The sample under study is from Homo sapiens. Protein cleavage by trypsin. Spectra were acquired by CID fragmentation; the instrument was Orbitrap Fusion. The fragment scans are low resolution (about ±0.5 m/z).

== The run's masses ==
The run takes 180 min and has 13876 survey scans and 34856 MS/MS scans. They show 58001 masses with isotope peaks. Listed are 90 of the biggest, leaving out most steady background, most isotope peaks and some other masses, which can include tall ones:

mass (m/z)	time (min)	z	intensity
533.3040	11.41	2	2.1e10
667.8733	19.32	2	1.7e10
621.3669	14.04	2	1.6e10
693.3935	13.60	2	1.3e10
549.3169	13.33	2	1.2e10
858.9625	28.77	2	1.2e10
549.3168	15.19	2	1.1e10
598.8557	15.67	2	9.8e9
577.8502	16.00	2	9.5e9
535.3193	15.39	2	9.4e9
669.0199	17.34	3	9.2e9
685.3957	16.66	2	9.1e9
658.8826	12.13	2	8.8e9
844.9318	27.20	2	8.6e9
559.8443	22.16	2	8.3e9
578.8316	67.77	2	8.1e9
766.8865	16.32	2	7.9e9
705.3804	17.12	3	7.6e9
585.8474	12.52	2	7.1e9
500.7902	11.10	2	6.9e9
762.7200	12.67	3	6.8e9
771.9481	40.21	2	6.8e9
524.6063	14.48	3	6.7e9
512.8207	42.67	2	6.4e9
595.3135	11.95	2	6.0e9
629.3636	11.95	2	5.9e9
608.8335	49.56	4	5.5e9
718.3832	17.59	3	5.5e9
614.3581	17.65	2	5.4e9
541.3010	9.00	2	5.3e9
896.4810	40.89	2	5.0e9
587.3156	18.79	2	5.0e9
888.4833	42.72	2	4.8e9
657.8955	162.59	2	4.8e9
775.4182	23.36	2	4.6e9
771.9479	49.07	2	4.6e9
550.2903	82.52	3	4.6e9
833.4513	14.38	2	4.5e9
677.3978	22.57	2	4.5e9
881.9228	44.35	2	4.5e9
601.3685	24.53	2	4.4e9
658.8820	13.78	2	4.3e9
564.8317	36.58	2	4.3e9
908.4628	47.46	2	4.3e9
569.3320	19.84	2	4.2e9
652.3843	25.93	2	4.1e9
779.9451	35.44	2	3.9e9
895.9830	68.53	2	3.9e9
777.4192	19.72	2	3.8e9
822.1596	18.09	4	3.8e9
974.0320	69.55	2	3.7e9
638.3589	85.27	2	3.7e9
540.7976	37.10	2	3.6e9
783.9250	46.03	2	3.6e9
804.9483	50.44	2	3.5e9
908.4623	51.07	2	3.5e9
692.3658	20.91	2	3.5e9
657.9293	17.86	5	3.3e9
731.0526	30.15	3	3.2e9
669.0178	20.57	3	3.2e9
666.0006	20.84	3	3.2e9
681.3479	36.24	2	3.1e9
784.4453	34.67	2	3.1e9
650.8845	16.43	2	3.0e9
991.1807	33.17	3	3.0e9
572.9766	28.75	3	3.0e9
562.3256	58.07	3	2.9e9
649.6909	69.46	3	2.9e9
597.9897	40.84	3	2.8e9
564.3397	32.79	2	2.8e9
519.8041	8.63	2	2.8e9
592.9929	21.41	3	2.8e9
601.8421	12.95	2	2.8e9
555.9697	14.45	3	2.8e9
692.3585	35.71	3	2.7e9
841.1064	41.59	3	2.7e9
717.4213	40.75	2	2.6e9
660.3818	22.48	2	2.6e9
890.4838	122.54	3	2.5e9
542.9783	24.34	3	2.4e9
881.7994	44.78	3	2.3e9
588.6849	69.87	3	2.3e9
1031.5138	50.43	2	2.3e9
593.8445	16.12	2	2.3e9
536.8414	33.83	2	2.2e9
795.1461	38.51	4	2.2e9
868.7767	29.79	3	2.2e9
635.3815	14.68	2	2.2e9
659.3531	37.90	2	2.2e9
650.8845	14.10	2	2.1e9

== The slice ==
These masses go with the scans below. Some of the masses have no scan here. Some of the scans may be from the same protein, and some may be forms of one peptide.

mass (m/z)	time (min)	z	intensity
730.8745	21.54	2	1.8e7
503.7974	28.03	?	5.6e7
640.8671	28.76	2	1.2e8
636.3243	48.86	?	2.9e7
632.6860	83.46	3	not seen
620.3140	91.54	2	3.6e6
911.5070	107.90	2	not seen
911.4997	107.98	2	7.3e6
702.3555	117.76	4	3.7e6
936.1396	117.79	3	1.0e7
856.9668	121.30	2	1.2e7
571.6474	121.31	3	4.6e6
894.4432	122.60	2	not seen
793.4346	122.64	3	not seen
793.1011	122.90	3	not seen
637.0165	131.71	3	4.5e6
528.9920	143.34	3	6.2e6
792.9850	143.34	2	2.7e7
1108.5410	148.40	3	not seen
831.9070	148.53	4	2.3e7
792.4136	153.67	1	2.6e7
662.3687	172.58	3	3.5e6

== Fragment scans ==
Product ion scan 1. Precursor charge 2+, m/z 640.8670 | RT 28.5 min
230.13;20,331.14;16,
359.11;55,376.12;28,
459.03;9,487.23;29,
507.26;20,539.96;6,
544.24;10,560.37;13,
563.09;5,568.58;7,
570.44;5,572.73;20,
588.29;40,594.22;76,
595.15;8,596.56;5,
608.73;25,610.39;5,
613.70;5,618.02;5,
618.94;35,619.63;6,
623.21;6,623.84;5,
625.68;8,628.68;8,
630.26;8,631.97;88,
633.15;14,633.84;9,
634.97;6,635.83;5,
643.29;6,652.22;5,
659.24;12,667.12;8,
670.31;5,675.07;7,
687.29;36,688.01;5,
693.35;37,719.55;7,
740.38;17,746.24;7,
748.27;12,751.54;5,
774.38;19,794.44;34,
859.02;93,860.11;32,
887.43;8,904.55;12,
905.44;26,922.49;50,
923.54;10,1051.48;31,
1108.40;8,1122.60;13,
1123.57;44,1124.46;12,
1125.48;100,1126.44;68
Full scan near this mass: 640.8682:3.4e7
Interpreted peaks: a1 (331.14); b1 (359.11); y1 (376.12); b2 (487.23); y2 (507.26); a3 (560.37); b3 (588.29); y3 (594.22); y3 iso1 (595.15); p-H2O^2 (631.97); b4-NH3 (670.31); b4 (687.29); y4 (693.35); b5 (774.38); y5 (794.44); b6-H2O (887.43); y6-H2O (904.55); b6 (905.44); y6 (922.49); y6 iso1 (923.54)
Top hit: [+229.1629]-EQTVSMK[+229.1629] (prob. 99%)
From: Carbonic anhydrase 4 (CA4, P22748)

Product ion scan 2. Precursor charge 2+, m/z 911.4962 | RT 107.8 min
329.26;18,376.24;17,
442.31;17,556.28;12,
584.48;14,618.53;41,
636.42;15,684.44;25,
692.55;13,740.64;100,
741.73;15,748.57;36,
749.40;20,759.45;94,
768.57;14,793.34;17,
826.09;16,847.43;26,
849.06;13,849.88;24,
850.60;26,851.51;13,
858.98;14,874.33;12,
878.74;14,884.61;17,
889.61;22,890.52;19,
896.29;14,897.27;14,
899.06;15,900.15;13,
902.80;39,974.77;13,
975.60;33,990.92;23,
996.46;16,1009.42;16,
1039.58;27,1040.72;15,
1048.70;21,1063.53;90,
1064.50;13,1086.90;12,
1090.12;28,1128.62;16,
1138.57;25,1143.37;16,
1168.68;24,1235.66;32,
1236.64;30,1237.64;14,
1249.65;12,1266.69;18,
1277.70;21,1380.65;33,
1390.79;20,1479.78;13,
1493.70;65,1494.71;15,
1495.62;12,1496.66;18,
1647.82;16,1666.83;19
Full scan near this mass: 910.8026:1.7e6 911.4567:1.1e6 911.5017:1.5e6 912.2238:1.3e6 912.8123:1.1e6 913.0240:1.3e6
Interpreted peaks: b1 (329.26); b2 (442.31); b3 (556.28); b4 (684.44); y6 (759.45); b5 (847.43); y7 (874.33); p-H2O^2 (902.80); y8 (975.60); b7 (1063.53); b7 iso1 (1064.50); y9 (1138.57); y10-NH3 (1249.65); y10 (1266.69); b9 (1277.70); y11 (1380.65); b10 (1390.79); y12 (1493.70); y12 iso1 (1494.71); b12 (1647.82)
Top hit: [+229.1629]-VLNQYTDTIIQER (prob. 99%)
From: Cytochrome P450 4X1 (CYP4X1, Q8N118)

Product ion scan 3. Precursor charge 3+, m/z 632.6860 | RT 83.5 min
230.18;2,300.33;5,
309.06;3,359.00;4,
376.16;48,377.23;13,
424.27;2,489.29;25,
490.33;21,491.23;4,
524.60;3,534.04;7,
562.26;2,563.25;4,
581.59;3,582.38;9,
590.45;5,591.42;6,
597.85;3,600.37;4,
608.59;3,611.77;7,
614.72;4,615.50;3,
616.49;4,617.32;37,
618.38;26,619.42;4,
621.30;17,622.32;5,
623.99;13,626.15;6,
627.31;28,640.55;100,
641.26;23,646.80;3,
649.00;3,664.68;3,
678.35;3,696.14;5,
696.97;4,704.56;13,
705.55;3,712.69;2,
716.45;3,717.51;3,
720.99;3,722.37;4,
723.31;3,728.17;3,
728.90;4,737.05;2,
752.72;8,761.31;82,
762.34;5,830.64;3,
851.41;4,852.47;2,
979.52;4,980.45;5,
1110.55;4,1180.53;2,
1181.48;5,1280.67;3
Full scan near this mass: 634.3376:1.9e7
Interpreted peaks: y1 (376.16); y1 iso1 (377.23); y2 (489.29); y3 (617.32); b9^2 (640.55); b10^2 (704.56); y4 (716.45); b4 (722.37); b4 iso1 (723.31); b11^2 (761.31); y5 (830.64); b6 (979.52); b8 (1180.53)
Top hit: [+229.1629]-TYDLQESNVQLK[+229.1629] (prob. 99%)
From: Septin-8 (SEPTIN8, Q92599)

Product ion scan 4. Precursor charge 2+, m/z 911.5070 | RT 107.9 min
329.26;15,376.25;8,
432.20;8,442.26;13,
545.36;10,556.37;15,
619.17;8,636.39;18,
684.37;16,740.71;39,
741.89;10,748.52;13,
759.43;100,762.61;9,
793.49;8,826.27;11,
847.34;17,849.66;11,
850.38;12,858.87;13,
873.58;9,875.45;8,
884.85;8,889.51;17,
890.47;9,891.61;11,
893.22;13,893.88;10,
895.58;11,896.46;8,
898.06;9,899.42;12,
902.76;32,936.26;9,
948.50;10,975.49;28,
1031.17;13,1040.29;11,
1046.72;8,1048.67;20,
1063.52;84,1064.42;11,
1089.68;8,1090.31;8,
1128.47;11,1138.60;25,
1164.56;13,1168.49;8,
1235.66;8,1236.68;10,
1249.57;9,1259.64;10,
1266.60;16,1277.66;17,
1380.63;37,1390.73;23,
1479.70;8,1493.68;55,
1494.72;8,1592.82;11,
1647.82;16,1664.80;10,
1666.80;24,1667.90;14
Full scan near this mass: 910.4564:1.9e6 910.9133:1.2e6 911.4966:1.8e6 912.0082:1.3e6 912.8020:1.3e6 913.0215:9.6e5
The same precursor as scan 2 and at about the same time. Recurring here: scan 2's b10, b12, y6, y8, y9, y10, y11 and y12.
Interpreted peaks: b1 (329.26); y3 (432.20); b2 (442.26); y4 (545.36); b3 (556.37); b4 (684.37); y6 (759.43); b5 (847.34); p-H2O^2 (902.76); b6 (948.50); y8 (975.49); b7 (1063.52); b7 iso1 (1064.42); y9 (1138.60); b8 (1164.56); y10-NH3 (1249.57); b9-H2O (1259.64); y10 (1266.60); b9 (1277.66); y11 (1380.63); b10 (1390.73); y12 (1493.68); y12 iso1 (1494.72); b12 (1647.82)
Top hit: [+229.1629]-VLNQYTDTIIQER (prob. 90%)
From: Cytochrome P450 4X1 (CYP4X1, Q8N118)

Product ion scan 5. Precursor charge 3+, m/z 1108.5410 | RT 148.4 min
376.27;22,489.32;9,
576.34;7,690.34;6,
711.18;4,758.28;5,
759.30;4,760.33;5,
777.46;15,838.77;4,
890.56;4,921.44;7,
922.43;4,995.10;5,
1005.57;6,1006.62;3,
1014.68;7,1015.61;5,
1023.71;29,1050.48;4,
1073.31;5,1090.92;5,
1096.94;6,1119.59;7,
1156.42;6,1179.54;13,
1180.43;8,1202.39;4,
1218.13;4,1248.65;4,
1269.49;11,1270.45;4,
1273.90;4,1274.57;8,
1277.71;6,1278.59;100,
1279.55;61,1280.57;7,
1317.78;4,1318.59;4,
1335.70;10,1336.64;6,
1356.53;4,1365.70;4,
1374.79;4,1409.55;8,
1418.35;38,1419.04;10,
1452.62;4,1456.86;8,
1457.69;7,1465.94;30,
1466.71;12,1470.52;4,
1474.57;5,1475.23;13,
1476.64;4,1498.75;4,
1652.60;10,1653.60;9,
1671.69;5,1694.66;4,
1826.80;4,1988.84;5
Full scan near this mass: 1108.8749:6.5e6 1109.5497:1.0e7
Interpreted peaks: y1 (376.27); y2 (489.32); y3 (576.34); y4 (690.34); b6 (758.28); y5-NH3 (760.33); y5 (777.46); y6 (890.56); b7 (921.44); b7 iso1 (922.43); b16^2 (995.10); y7 (1005.57); y7 iso1 (1006.62); y16^2 (1023.71); b8 (1050.48); y8 (1119.59); b9 (1179.54); b9 iso1 (1180.43); y9 (1248.65); b10 (1278.59); b10 iso1 (1279.55); y10 (1335.70); y10 iso1 (1336.64); b23-H2O^2 (1365.70); b23^2 (1374.79); b24-H2O^2 or b24-NH3^2 (1409.55); b24^2 (1418.35); b25-H2O^2 (1465.94); b25^2 (1474.57); b12 (1476.64); y11 (1498.75); b14 (1694.66); b16 (1988.84)
Top hit: [+229.1629]-LAEGSAYEEVPTSMMYSENDISNSIK[+229.1629] (prob. 99%)
From: 1-phosphatidylinositol 4,5-bisphosphate phosphodiesterase gamma-1 (PLCG1, P19174)

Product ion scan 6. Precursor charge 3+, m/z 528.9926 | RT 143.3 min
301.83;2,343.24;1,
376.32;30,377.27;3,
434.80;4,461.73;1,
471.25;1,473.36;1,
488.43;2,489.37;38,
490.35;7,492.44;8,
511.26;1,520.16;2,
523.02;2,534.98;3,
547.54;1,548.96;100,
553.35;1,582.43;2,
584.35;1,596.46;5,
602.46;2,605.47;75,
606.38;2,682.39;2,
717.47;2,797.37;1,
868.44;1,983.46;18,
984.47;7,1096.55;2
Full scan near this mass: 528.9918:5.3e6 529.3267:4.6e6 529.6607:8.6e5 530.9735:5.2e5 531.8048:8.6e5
Interpreted peaks: y3^2 (301.83); b1 (343.24); y1 (376.32); y1 iso1 (377.27); b6^2 (434.80); y2 (489.37); y2 iso1 (490.35); b7^2 (492.44); p-H2O^3 (523.02); b8^2 (548.96); b3 (553.35); b9-H2O^2 (596.46); y3 (602.46); b9^2 (605.47); b4 (682.39); y4 (717.47); b6 (868.44); b7 (983.46); b7 iso1 (984.47); b8 (1096.55)
Top hit: [+229.1629]-LPLEDADIIK[+229.1629] (prob. 99%)
From: Rho guanine nucleotide exchange factor 17 (ARHGEF17, Q96PE2)

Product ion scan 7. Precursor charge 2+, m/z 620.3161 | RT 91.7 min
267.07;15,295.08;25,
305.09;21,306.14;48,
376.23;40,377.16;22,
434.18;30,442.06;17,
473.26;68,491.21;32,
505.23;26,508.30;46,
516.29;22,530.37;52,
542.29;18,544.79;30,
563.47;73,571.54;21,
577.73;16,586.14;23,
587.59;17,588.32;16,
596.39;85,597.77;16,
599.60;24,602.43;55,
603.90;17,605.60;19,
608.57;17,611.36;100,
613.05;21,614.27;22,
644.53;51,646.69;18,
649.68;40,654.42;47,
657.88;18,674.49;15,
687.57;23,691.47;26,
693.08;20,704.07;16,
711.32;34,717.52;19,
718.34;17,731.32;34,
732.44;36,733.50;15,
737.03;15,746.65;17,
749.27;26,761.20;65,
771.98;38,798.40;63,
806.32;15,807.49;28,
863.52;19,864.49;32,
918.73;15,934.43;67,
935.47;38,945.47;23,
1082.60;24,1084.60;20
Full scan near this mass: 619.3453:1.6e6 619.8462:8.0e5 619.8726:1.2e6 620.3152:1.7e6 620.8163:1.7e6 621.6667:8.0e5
Interpreted peaks: a2 (267.07); b2 (295.08); y1 (376.23); b3 (442.06); y6^2 or y2-H2O (473.26); y2 (491.21); b5 (586.14); p-H2O^2 (611.36); y3 (654.42); y4 (711.32); b6-H2O (731.32); b6 (749.27); y5 (798.40); y6 (945.47)
Top hit: FFFSGYDK[+229.1629] (prob. 99%)
From: Carbonic anhydrase 4 (CA4, P22748)

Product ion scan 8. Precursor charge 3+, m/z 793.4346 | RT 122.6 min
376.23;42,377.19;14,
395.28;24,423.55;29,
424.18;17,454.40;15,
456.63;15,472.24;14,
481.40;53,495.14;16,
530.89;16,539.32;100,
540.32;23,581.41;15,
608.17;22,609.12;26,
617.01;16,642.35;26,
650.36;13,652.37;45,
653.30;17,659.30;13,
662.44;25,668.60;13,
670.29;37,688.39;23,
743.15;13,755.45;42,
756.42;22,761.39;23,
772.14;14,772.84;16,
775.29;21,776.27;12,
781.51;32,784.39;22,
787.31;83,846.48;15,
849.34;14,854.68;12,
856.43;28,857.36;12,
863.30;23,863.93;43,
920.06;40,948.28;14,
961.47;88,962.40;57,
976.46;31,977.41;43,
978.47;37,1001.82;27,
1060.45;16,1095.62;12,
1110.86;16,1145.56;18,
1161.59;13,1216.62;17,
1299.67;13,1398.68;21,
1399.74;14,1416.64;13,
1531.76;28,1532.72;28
Interpreted peaks: y1 (376.23); y1 iso1 (377.19); y4^2 (395.28); b2 (472.24); y6^2 (481.40); y7^2 (530.89); y2 (539.32); y2 iso1 (540.32); y8^2 (581.41); b9^2 (609.12); y9^2 or y14^3 (617.01); b4 (642.35); b10-H2O^2 (650.36); y3 (652.37); y3 iso1 (653.30); b10^2 (659.30); b5 (755.45); b5 iso1 (756.42); y11^2 (761.39); p-H2O^3 (787.31); y5 (846.48); b6 (856.43); b6 iso1 (857.36); b14^2 (863.93); b15^2 (920.06); y6 (961.47); y6 iso1 (962.40); y7 (1060.45); b8 (1145.56); y8 (1161.59); b9 (1216.62); b10-H2O (1299.67); b11-H2O (1398.68); b11-H2O iso1 (1399.74); b11 (1416.64); b12 (1531.76); b12 iso1 (1532.72)
Top hit: [+229.1629]-EIGLLTC[+57.0215]EATVN[+0.9840]GHLYK[+229.1629] isolated at M+1 (prob. 90%)
From: Vascular endothelial growth factor receptor 1 (FLT1, P17948)

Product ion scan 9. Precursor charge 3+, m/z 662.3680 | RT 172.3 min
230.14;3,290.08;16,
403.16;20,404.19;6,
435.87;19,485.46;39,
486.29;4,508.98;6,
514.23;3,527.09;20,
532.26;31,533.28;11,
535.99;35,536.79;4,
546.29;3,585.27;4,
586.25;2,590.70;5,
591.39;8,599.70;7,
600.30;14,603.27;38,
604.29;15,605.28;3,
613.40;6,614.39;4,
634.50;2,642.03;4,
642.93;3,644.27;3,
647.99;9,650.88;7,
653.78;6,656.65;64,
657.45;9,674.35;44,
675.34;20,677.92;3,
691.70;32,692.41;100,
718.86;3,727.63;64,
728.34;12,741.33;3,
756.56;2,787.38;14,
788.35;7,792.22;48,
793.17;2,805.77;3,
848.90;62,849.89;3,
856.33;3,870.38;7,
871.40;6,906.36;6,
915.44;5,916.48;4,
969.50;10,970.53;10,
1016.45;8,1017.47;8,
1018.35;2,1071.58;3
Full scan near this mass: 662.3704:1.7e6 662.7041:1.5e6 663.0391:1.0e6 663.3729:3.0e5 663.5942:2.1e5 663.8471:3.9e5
Interpreted peaks: none
Top hit: unassigned

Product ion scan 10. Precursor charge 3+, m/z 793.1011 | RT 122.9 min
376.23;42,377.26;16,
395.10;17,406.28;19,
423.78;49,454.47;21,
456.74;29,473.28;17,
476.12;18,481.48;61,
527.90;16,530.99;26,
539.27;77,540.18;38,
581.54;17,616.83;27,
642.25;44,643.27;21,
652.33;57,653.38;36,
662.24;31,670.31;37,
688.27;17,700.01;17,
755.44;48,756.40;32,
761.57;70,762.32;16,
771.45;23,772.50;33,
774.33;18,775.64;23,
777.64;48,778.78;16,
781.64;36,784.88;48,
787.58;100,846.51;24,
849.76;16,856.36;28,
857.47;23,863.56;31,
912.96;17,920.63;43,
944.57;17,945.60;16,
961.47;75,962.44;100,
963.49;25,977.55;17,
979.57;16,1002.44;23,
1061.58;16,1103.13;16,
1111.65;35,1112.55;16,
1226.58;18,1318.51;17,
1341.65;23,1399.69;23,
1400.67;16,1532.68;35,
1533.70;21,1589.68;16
Interpreted peaks: y1 (376.23); y4^2 (395.10); y5^2 (423.78); y6^2 (481.48); y7^2 (530.99); y2 (539.27); y8^2 (581.54); y9^2 (616.83); b4 (642.25); b4 iso1 (643.27); y3 (652.33); b11-H2O^2 (700.01); b5 (755.44); y11^2 (761.57); y4-H2O (771.45); y5 (846.51); b6 (856.36); b14^2 (863.56); y15-H2O^2 or y6-NH3 (944.57); y6 (961.47)
Top hit: [+229.1629]-EIGLLTC[+57.0215]EATVN[+0.9840]GHLYK[+229.1629] (prob. 99%)
From: Vascular endothelial growth factor receptor 1 (FLT1, P17948)

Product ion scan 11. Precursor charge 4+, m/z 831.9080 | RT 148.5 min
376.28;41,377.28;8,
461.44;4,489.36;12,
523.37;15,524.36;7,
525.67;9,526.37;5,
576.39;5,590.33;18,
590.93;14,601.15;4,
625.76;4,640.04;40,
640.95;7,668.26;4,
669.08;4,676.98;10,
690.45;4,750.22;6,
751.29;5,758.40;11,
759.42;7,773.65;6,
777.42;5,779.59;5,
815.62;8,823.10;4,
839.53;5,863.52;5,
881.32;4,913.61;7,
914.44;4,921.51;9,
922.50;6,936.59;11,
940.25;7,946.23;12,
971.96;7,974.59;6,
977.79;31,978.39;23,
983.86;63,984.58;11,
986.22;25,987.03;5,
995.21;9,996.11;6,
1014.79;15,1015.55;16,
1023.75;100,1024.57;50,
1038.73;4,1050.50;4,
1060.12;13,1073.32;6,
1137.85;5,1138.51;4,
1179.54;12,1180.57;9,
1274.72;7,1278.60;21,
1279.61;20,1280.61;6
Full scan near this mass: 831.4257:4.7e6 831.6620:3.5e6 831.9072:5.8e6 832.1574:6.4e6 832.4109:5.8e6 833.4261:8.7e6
Interpreted peaks: y1 (376.28); y1 iso1 (377.28); y2 (489.36); y3 (576.39); b9^2 (590.33); b10^2 (640.04); y4 (690.45); b6 (758.40); y5 (777.42); b15^2 (913.61); b7 (921.51); b7 iso1 (922.50); b16-H2O^2 (986.22); b16^2 (995.21); y16^2 (1023.75); b8 (1050.50); b9 (1179.54); b9 iso1 (1180.57); b10 (1278.60); b10 iso1 (1279.61)
Top hit: [+229.1629]-LAEGSAYEEVPTSMMYSENDISNSIK[+229.1629] isolated at M+1 (prob. 75%); alternatively [+229.1629]-LAEGSAYEEVPTSMMYSEN[+0.9840]DISNSIK[+229.1629] (prob. 10%)
Deamidation and a 13C precursor both add about 1 Da.
From: 1-phosphatidylinositol 4,5-bisphosphate phosphodiesterase gamma-1 (PLCG1, P19174)

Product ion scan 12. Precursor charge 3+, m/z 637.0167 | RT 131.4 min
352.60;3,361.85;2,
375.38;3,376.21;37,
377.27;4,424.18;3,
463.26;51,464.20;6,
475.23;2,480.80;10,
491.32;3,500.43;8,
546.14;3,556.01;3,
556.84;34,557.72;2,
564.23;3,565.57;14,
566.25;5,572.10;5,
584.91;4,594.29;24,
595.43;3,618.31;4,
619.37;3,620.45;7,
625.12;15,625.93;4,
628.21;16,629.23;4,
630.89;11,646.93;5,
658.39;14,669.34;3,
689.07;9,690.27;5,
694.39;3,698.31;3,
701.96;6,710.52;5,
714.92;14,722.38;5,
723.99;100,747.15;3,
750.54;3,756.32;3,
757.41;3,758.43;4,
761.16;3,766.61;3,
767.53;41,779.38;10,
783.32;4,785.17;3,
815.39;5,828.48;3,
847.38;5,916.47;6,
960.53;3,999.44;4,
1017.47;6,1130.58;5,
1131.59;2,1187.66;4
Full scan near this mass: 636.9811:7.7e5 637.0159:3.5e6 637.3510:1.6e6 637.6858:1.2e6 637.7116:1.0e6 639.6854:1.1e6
Interpreted peaks: y1 (376.21); y1 iso1 (377.27); y2 (463.26); y2 iso1 (464.20); b8-H2O^2 (556.84); b8^2 (565.57); y3 (594.29); y3 iso1 (595.43); p-H2O^3 (630.89); b10^2 (658.39); b11-H2O^2 (714.92); y4 (722.38); b11^2 (723.99); b12^2 (767.53); y5 (779.38); b5 (815.39); b6 (916.47); b7-H2O (999.44); b7 (1017.47); b8 (1130.58); b8 iso1 (1131.59); b9 (1187.66)
Top hit: [+229.1629]-LDEDLTTLGQMSK[+229.1629] (prob. 99%)
From: Rho guanine nucleotide exchange factor 17 (ARHGEF17, Q96PE2)

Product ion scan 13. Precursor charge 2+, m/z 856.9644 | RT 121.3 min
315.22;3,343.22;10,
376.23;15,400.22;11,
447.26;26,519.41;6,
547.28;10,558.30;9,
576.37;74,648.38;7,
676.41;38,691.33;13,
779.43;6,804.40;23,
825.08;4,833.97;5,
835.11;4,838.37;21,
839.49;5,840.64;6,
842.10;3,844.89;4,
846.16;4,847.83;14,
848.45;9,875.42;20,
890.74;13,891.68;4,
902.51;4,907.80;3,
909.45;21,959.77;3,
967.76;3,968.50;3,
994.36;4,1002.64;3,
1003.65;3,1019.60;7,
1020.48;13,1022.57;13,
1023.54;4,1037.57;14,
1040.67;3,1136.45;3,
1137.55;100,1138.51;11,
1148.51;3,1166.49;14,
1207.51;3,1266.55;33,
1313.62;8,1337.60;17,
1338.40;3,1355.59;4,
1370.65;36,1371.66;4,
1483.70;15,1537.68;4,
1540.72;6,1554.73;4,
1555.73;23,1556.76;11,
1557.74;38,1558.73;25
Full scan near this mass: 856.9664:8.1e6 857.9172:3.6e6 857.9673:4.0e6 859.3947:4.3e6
Interpreted peaks: a1 (315.22); b1 (343.22); y1 (376.23); b2 (400.22); y2 (447.26); b3 (547.28); y3-H2O (558.30); y3 (576.37); a4 (648.38); b4 (676.41); y4 (691.33); b5 (804.40); y5 (838.37); y5 iso1 (839.49); p-H2O^2 (847.83); b6 (875.42); y6 (909.45); y7-H2O (1019.60); y7-NH3 (1020.48); b7 (1022.57); b7 iso1 (1023.54); y7 (1037.57); b8 (1137.55); b8 iso1 (1138.51); y8-H2O (1148.51); y8 (1166.49); b9 (1266.55); y9 (1313.62); b10 (1337.60); b10 iso1 (1338.40); y10 (1370.65); y10 iso1 (1371.66)
Top hit: [+229.1629]-LGFEQAFDEAK[+229.1629] (prob. 99%)
From: Rho guanine nucleotide exchange factor 17 (ARHGEF17, Q96PE2)

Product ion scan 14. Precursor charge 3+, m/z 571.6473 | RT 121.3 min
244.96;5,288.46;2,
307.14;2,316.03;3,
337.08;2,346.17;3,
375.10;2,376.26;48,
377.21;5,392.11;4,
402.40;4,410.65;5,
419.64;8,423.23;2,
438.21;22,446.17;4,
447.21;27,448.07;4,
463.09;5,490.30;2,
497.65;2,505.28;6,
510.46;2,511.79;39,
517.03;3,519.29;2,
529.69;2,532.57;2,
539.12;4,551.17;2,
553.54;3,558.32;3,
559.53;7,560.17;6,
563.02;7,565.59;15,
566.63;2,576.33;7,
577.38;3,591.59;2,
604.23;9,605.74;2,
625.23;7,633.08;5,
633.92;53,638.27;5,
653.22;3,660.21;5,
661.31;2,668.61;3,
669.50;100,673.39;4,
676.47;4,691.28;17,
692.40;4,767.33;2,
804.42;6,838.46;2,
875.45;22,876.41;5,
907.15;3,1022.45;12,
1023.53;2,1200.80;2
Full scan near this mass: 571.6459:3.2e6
Same neutral mass as scan 13, at another charge and at about the same time. Shared peaks include scan 13's b5, b6, b7, y1, y2, y3, y4 and y5.
Interpreted peaks: y4^2 (346.17); y1 (376.26); y1 iso1 (377.21); y5^2 (419.64); b6^2 (438.21); y2 (447.21); y2 iso1 (448.07); b7^2 (511.79); y3-H2O (558.32); p-H2O^3 (565.59); y3 (576.33); y3 iso1 (577.38); b9^2 (633.92); b10^2 (669.50); y4-H2O (673.39); b4 (676.47); y4 (691.28); y4 iso1 (692.40); b5 (804.42); y5 (838.46); b6 (875.45); b6 iso1 (876.41); b7 (1022.45); b7 iso1 (1023.53)
Top hit: [+229.1629]-LGFEQAFDEAK[+229.1629] (prob. 99%)
From: Rho guanine nucleotide exchange factor 17 (ARHGEF17, Q96PE2)

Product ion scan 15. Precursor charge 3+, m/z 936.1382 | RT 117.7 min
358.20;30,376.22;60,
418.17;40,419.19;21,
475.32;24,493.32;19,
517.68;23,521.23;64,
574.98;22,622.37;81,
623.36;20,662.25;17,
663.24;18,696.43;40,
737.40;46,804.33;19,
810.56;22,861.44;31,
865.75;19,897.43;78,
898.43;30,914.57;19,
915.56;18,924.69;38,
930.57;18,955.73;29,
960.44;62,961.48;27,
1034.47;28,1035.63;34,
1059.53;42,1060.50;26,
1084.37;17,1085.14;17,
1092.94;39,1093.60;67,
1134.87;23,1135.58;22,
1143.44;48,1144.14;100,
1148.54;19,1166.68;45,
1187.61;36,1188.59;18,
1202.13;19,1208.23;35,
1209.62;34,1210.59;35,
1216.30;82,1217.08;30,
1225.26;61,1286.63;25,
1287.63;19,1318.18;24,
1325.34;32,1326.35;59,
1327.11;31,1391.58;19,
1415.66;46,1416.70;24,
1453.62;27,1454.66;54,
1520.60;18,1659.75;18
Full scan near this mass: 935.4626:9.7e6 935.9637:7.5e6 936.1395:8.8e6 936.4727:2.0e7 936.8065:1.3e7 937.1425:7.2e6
Interpreted peaks: b1 (358.20); y1 (376.22); y2 (475.32); a2 (493.32); y6^2 (517.68); b2 (521.23); y7^2 (574.98); y3 (622.37); y3 iso1 (623.36); y9^2 (696.43); y4 (737.40); b4 (804.33); y11^2 (810.56); b5 (861.44); y5 (897.43); y5 iso1 (898.43); b14^2 (955.73); b6 (960.44); b6 iso1 (961.48); y6 (1034.47); b15^2 (1035.63); b7 (1059.53); b7 iso1 (1060.50); b16^2 (1092.94); y17^2 (1143.44); y7 (1148.54); b17^2 (1166.68); b8 (1187.61); b8 iso1 (1188.59); b18^2 (1216.30); y18^2 (1225.26); b9 (1286.63); b9 iso1 (1287.63); y9 (1391.58); b10 (1415.66); b10 iso1 (1416.70); y10 (1520.60)
Top hit: [+229.1629]-QYPWGVVQVENENHC[+57.0215]DFVK[+229.1629] (prob. 99%)
From: Septin-8 (SEPTIN8, Q92599) (or a close relative)

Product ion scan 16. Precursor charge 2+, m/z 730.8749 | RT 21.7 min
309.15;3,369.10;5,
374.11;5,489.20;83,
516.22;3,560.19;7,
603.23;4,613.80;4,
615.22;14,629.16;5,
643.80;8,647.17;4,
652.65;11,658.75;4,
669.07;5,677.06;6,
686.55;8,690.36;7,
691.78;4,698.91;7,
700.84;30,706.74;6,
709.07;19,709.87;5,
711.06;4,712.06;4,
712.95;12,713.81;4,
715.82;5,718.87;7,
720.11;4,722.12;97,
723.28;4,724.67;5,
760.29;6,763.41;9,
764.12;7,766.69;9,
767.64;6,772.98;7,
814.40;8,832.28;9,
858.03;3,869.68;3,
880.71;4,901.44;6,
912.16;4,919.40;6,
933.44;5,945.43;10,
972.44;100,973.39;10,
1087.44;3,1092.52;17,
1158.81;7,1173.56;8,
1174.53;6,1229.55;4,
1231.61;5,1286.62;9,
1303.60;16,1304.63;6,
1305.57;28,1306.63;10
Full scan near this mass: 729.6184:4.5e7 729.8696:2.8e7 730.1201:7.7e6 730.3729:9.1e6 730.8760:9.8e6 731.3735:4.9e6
Interpreted peaks: y3 (369.10); b2 (374.11); b3 (489.20); y4 (516.22); b4 (560.19); b10^2 (615.22); b11^2 (643.80); b5 (647.17); p-H2O^2 (722.12); y7 (814.40); b7 (832.28); y8 (901.44); b8 (945.43); y9 (972.44); y9 iso1 (973.39); y10 (1087.44); b9 (1092.52); b10 (1229.55); b11 (1286.62)
Top hit: [+229.1629]-GSDASGQLFHGR (prob. 99%)
From: 1-phosphatidylinositol 4,5-bisphosphate phosphodiesterase gamma-1 (PLCG1, P19174)

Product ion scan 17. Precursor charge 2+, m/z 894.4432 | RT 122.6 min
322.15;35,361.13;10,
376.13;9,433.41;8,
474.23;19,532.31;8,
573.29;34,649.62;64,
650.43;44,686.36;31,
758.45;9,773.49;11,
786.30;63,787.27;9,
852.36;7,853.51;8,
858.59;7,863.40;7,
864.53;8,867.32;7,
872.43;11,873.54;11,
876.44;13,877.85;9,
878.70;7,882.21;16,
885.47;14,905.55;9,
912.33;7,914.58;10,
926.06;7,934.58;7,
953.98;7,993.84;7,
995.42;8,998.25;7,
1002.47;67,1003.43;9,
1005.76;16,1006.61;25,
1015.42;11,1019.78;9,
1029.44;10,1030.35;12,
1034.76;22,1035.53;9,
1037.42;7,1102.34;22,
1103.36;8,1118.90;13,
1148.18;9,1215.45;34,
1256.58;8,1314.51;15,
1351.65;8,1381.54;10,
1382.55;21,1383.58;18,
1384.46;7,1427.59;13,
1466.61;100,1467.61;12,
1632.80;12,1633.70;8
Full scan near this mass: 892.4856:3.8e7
Interpreted peaks: y2 (322.15); b1 (361.13); b2 (474.23); b3 (573.29); b4 (686.36); b5 (773.49); y6 (786.30); y6 iso1 (787.27); p-H2O^2 (885.47); y9-NH3 (998.25); b8 (1002.47); b8 iso1 (1003.43); y9 (1015.42); y10 (1102.34); y10 iso1 (1103.36); y11 (1215.45); y12 (1314.51); b11 (1351.65); y13 (1427.59); b12 (1466.61); b12 iso1 (1467.61)
Top hit: [+229.1629]-MLVISGGDGYEDFR (prob. 99%)
From: Rho guanine nucleotide exchange factor 17 (ARHGEF17, Q96PE2)

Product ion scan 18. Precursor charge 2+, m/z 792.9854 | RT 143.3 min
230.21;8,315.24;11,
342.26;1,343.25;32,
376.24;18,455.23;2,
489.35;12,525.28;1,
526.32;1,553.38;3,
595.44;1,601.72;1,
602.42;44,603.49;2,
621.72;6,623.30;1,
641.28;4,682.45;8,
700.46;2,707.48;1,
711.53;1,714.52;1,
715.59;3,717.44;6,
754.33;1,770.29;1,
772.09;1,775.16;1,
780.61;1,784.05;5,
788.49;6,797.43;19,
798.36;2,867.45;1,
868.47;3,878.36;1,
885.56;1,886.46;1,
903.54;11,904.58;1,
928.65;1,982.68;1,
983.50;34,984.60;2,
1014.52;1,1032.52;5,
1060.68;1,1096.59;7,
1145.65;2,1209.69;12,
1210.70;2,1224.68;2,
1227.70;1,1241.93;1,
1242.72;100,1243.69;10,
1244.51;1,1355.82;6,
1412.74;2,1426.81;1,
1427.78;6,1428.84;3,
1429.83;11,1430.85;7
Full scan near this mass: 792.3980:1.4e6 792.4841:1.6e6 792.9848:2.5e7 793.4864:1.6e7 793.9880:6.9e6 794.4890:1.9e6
The same neutral mass as scan 6, at another charge and at about the same time. The peaks in common include scan 6's b4, b6, b7, b8, y1, y2, y3 and y4.
Interpreted peaks: a1 (315.24); b1 (343.25); y1 (376.24); y2 (489.35); b3 (553.38); y3 (602.42); y3 iso1 (603.49); y9^2 (621.72); b4 (682.45); y4 (717.44); p-H2O^2 (784.05); y5 (788.49); b5 (797.43); b5 iso1 (798.36); b6 (868.47); y6 (903.54); y6 iso1 (904.58); b7 (983.50); b7 iso1 (984.60); y7 (1032.52); b8 (1096.59); y8 (1145.65); b9 (1209.69); b9 iso1 (1210.70); y9 (1242.72); y9 iso1 (1243.69)
Top hit: [+229.1629]-LPLEDADIIK[+229.1629] (prob. 99%)
From: Rho guanine nucleotide exchange factor 17 (ARHGEF17, Q96PE2)

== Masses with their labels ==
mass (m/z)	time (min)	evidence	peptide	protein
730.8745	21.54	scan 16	[+229.1629]-GSDASGQLFHGR	PLCG1
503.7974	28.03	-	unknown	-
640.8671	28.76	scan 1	[+229.1629]-EQTVSMK[+229.1629]	CA4
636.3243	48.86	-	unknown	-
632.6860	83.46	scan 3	[+229.1629]-TYDLQESNVQLK[+229.1629]	SEPTIN8
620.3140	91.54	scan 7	FFFSGYDK[+229.1629]	CA4
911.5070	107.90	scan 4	[+229.1629]-VLNQYTDTIIQER	CYP4X1
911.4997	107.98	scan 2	[+229.1629]-VLNQYTDTIIQER	CYP4X1
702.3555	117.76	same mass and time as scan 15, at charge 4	[+229.1629]-QYPWGVVQVENENHC[+57.0215]DFVK[+229.1629]	SEPTIN8 (or a close relative)
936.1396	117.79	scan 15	[+229.1629]-QYPWGVVQVENENHC[+57.0215]DFVK[+229.1629]	SEPTIN8 (or a close relative)
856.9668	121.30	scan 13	[+229.1629]-LGFEQAFDEAK[+229.1629]	ARHGEF17
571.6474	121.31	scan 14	[+229.1629]-LGFEQAFDEAK[+229.1629]	ARHGEF17
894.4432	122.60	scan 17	[+229.1629]-MLVISGGDGYEDFR	ARHGEF17
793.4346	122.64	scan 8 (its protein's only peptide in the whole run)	[+229.1629]-EIGLLTC[+57.0215]EATVN[+0.9840]GHLYK[+229.1629] isolated at M+1	FLT1 (rests on one peptide)
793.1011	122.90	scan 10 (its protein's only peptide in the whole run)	[+229.1629]-EIGLLTC[+57.0215]EATVN[+0.9840]GHLYK[+229.1629]	FLT1 (rests on one peptide)
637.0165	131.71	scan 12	[+229.1629]-LDEDLTTLGQMSK[+229.1629]	ARHGEF17
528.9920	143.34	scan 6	[+229.1629]-LPLEDADIIK[+229.1629]	ARHGEF17
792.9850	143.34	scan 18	[+229.1629]-LPLEDADIIK[+229.1629]	ARHGEF17
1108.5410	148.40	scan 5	[+229.1629]-LAEGSAYEEVPTSMMYSENDISNSIK[+229.1629]	PLCG1
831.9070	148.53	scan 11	[+229.1629]-LAEGSAYEEVPTSMMYSENDISNSIK[+229.1629] isolated at M+1 (uncertain)	PLCG1
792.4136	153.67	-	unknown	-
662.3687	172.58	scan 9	unknown	-

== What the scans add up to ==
- Scans 1 and 7: 2 peptides of Carbonic anhydrase 4 (CA4, P22748). These scans cover residues 70-77 and 261-267 of its 312 residues.
- Scans 3 and 15: 2 peptides of Septin-8 (SEPTIN8, Q92599). These scans cover residues 87-98 and 257-275 of its 483 residues. 1 of the peptides could also come from a close relative.
- Scans 5, 11 and 16: 2 peptides of 1-phosphatidylinositol 4,5-bisphosphate phosphodiesterase gamma-1 (PLCG1, P19174). These scans cover residues 466-491 and 1232-1243 of its 1290 residues.
- Scans 6, 12, 13, 14, 17 and 18: 4 peptides of Rho guanine nucleotide exchange factor 17 (ARHGEF17, Q96PE2). These scans cover residues 1353-1362, 1380-1392, 1460-1470 and 2024-2037 of its 2063 residues.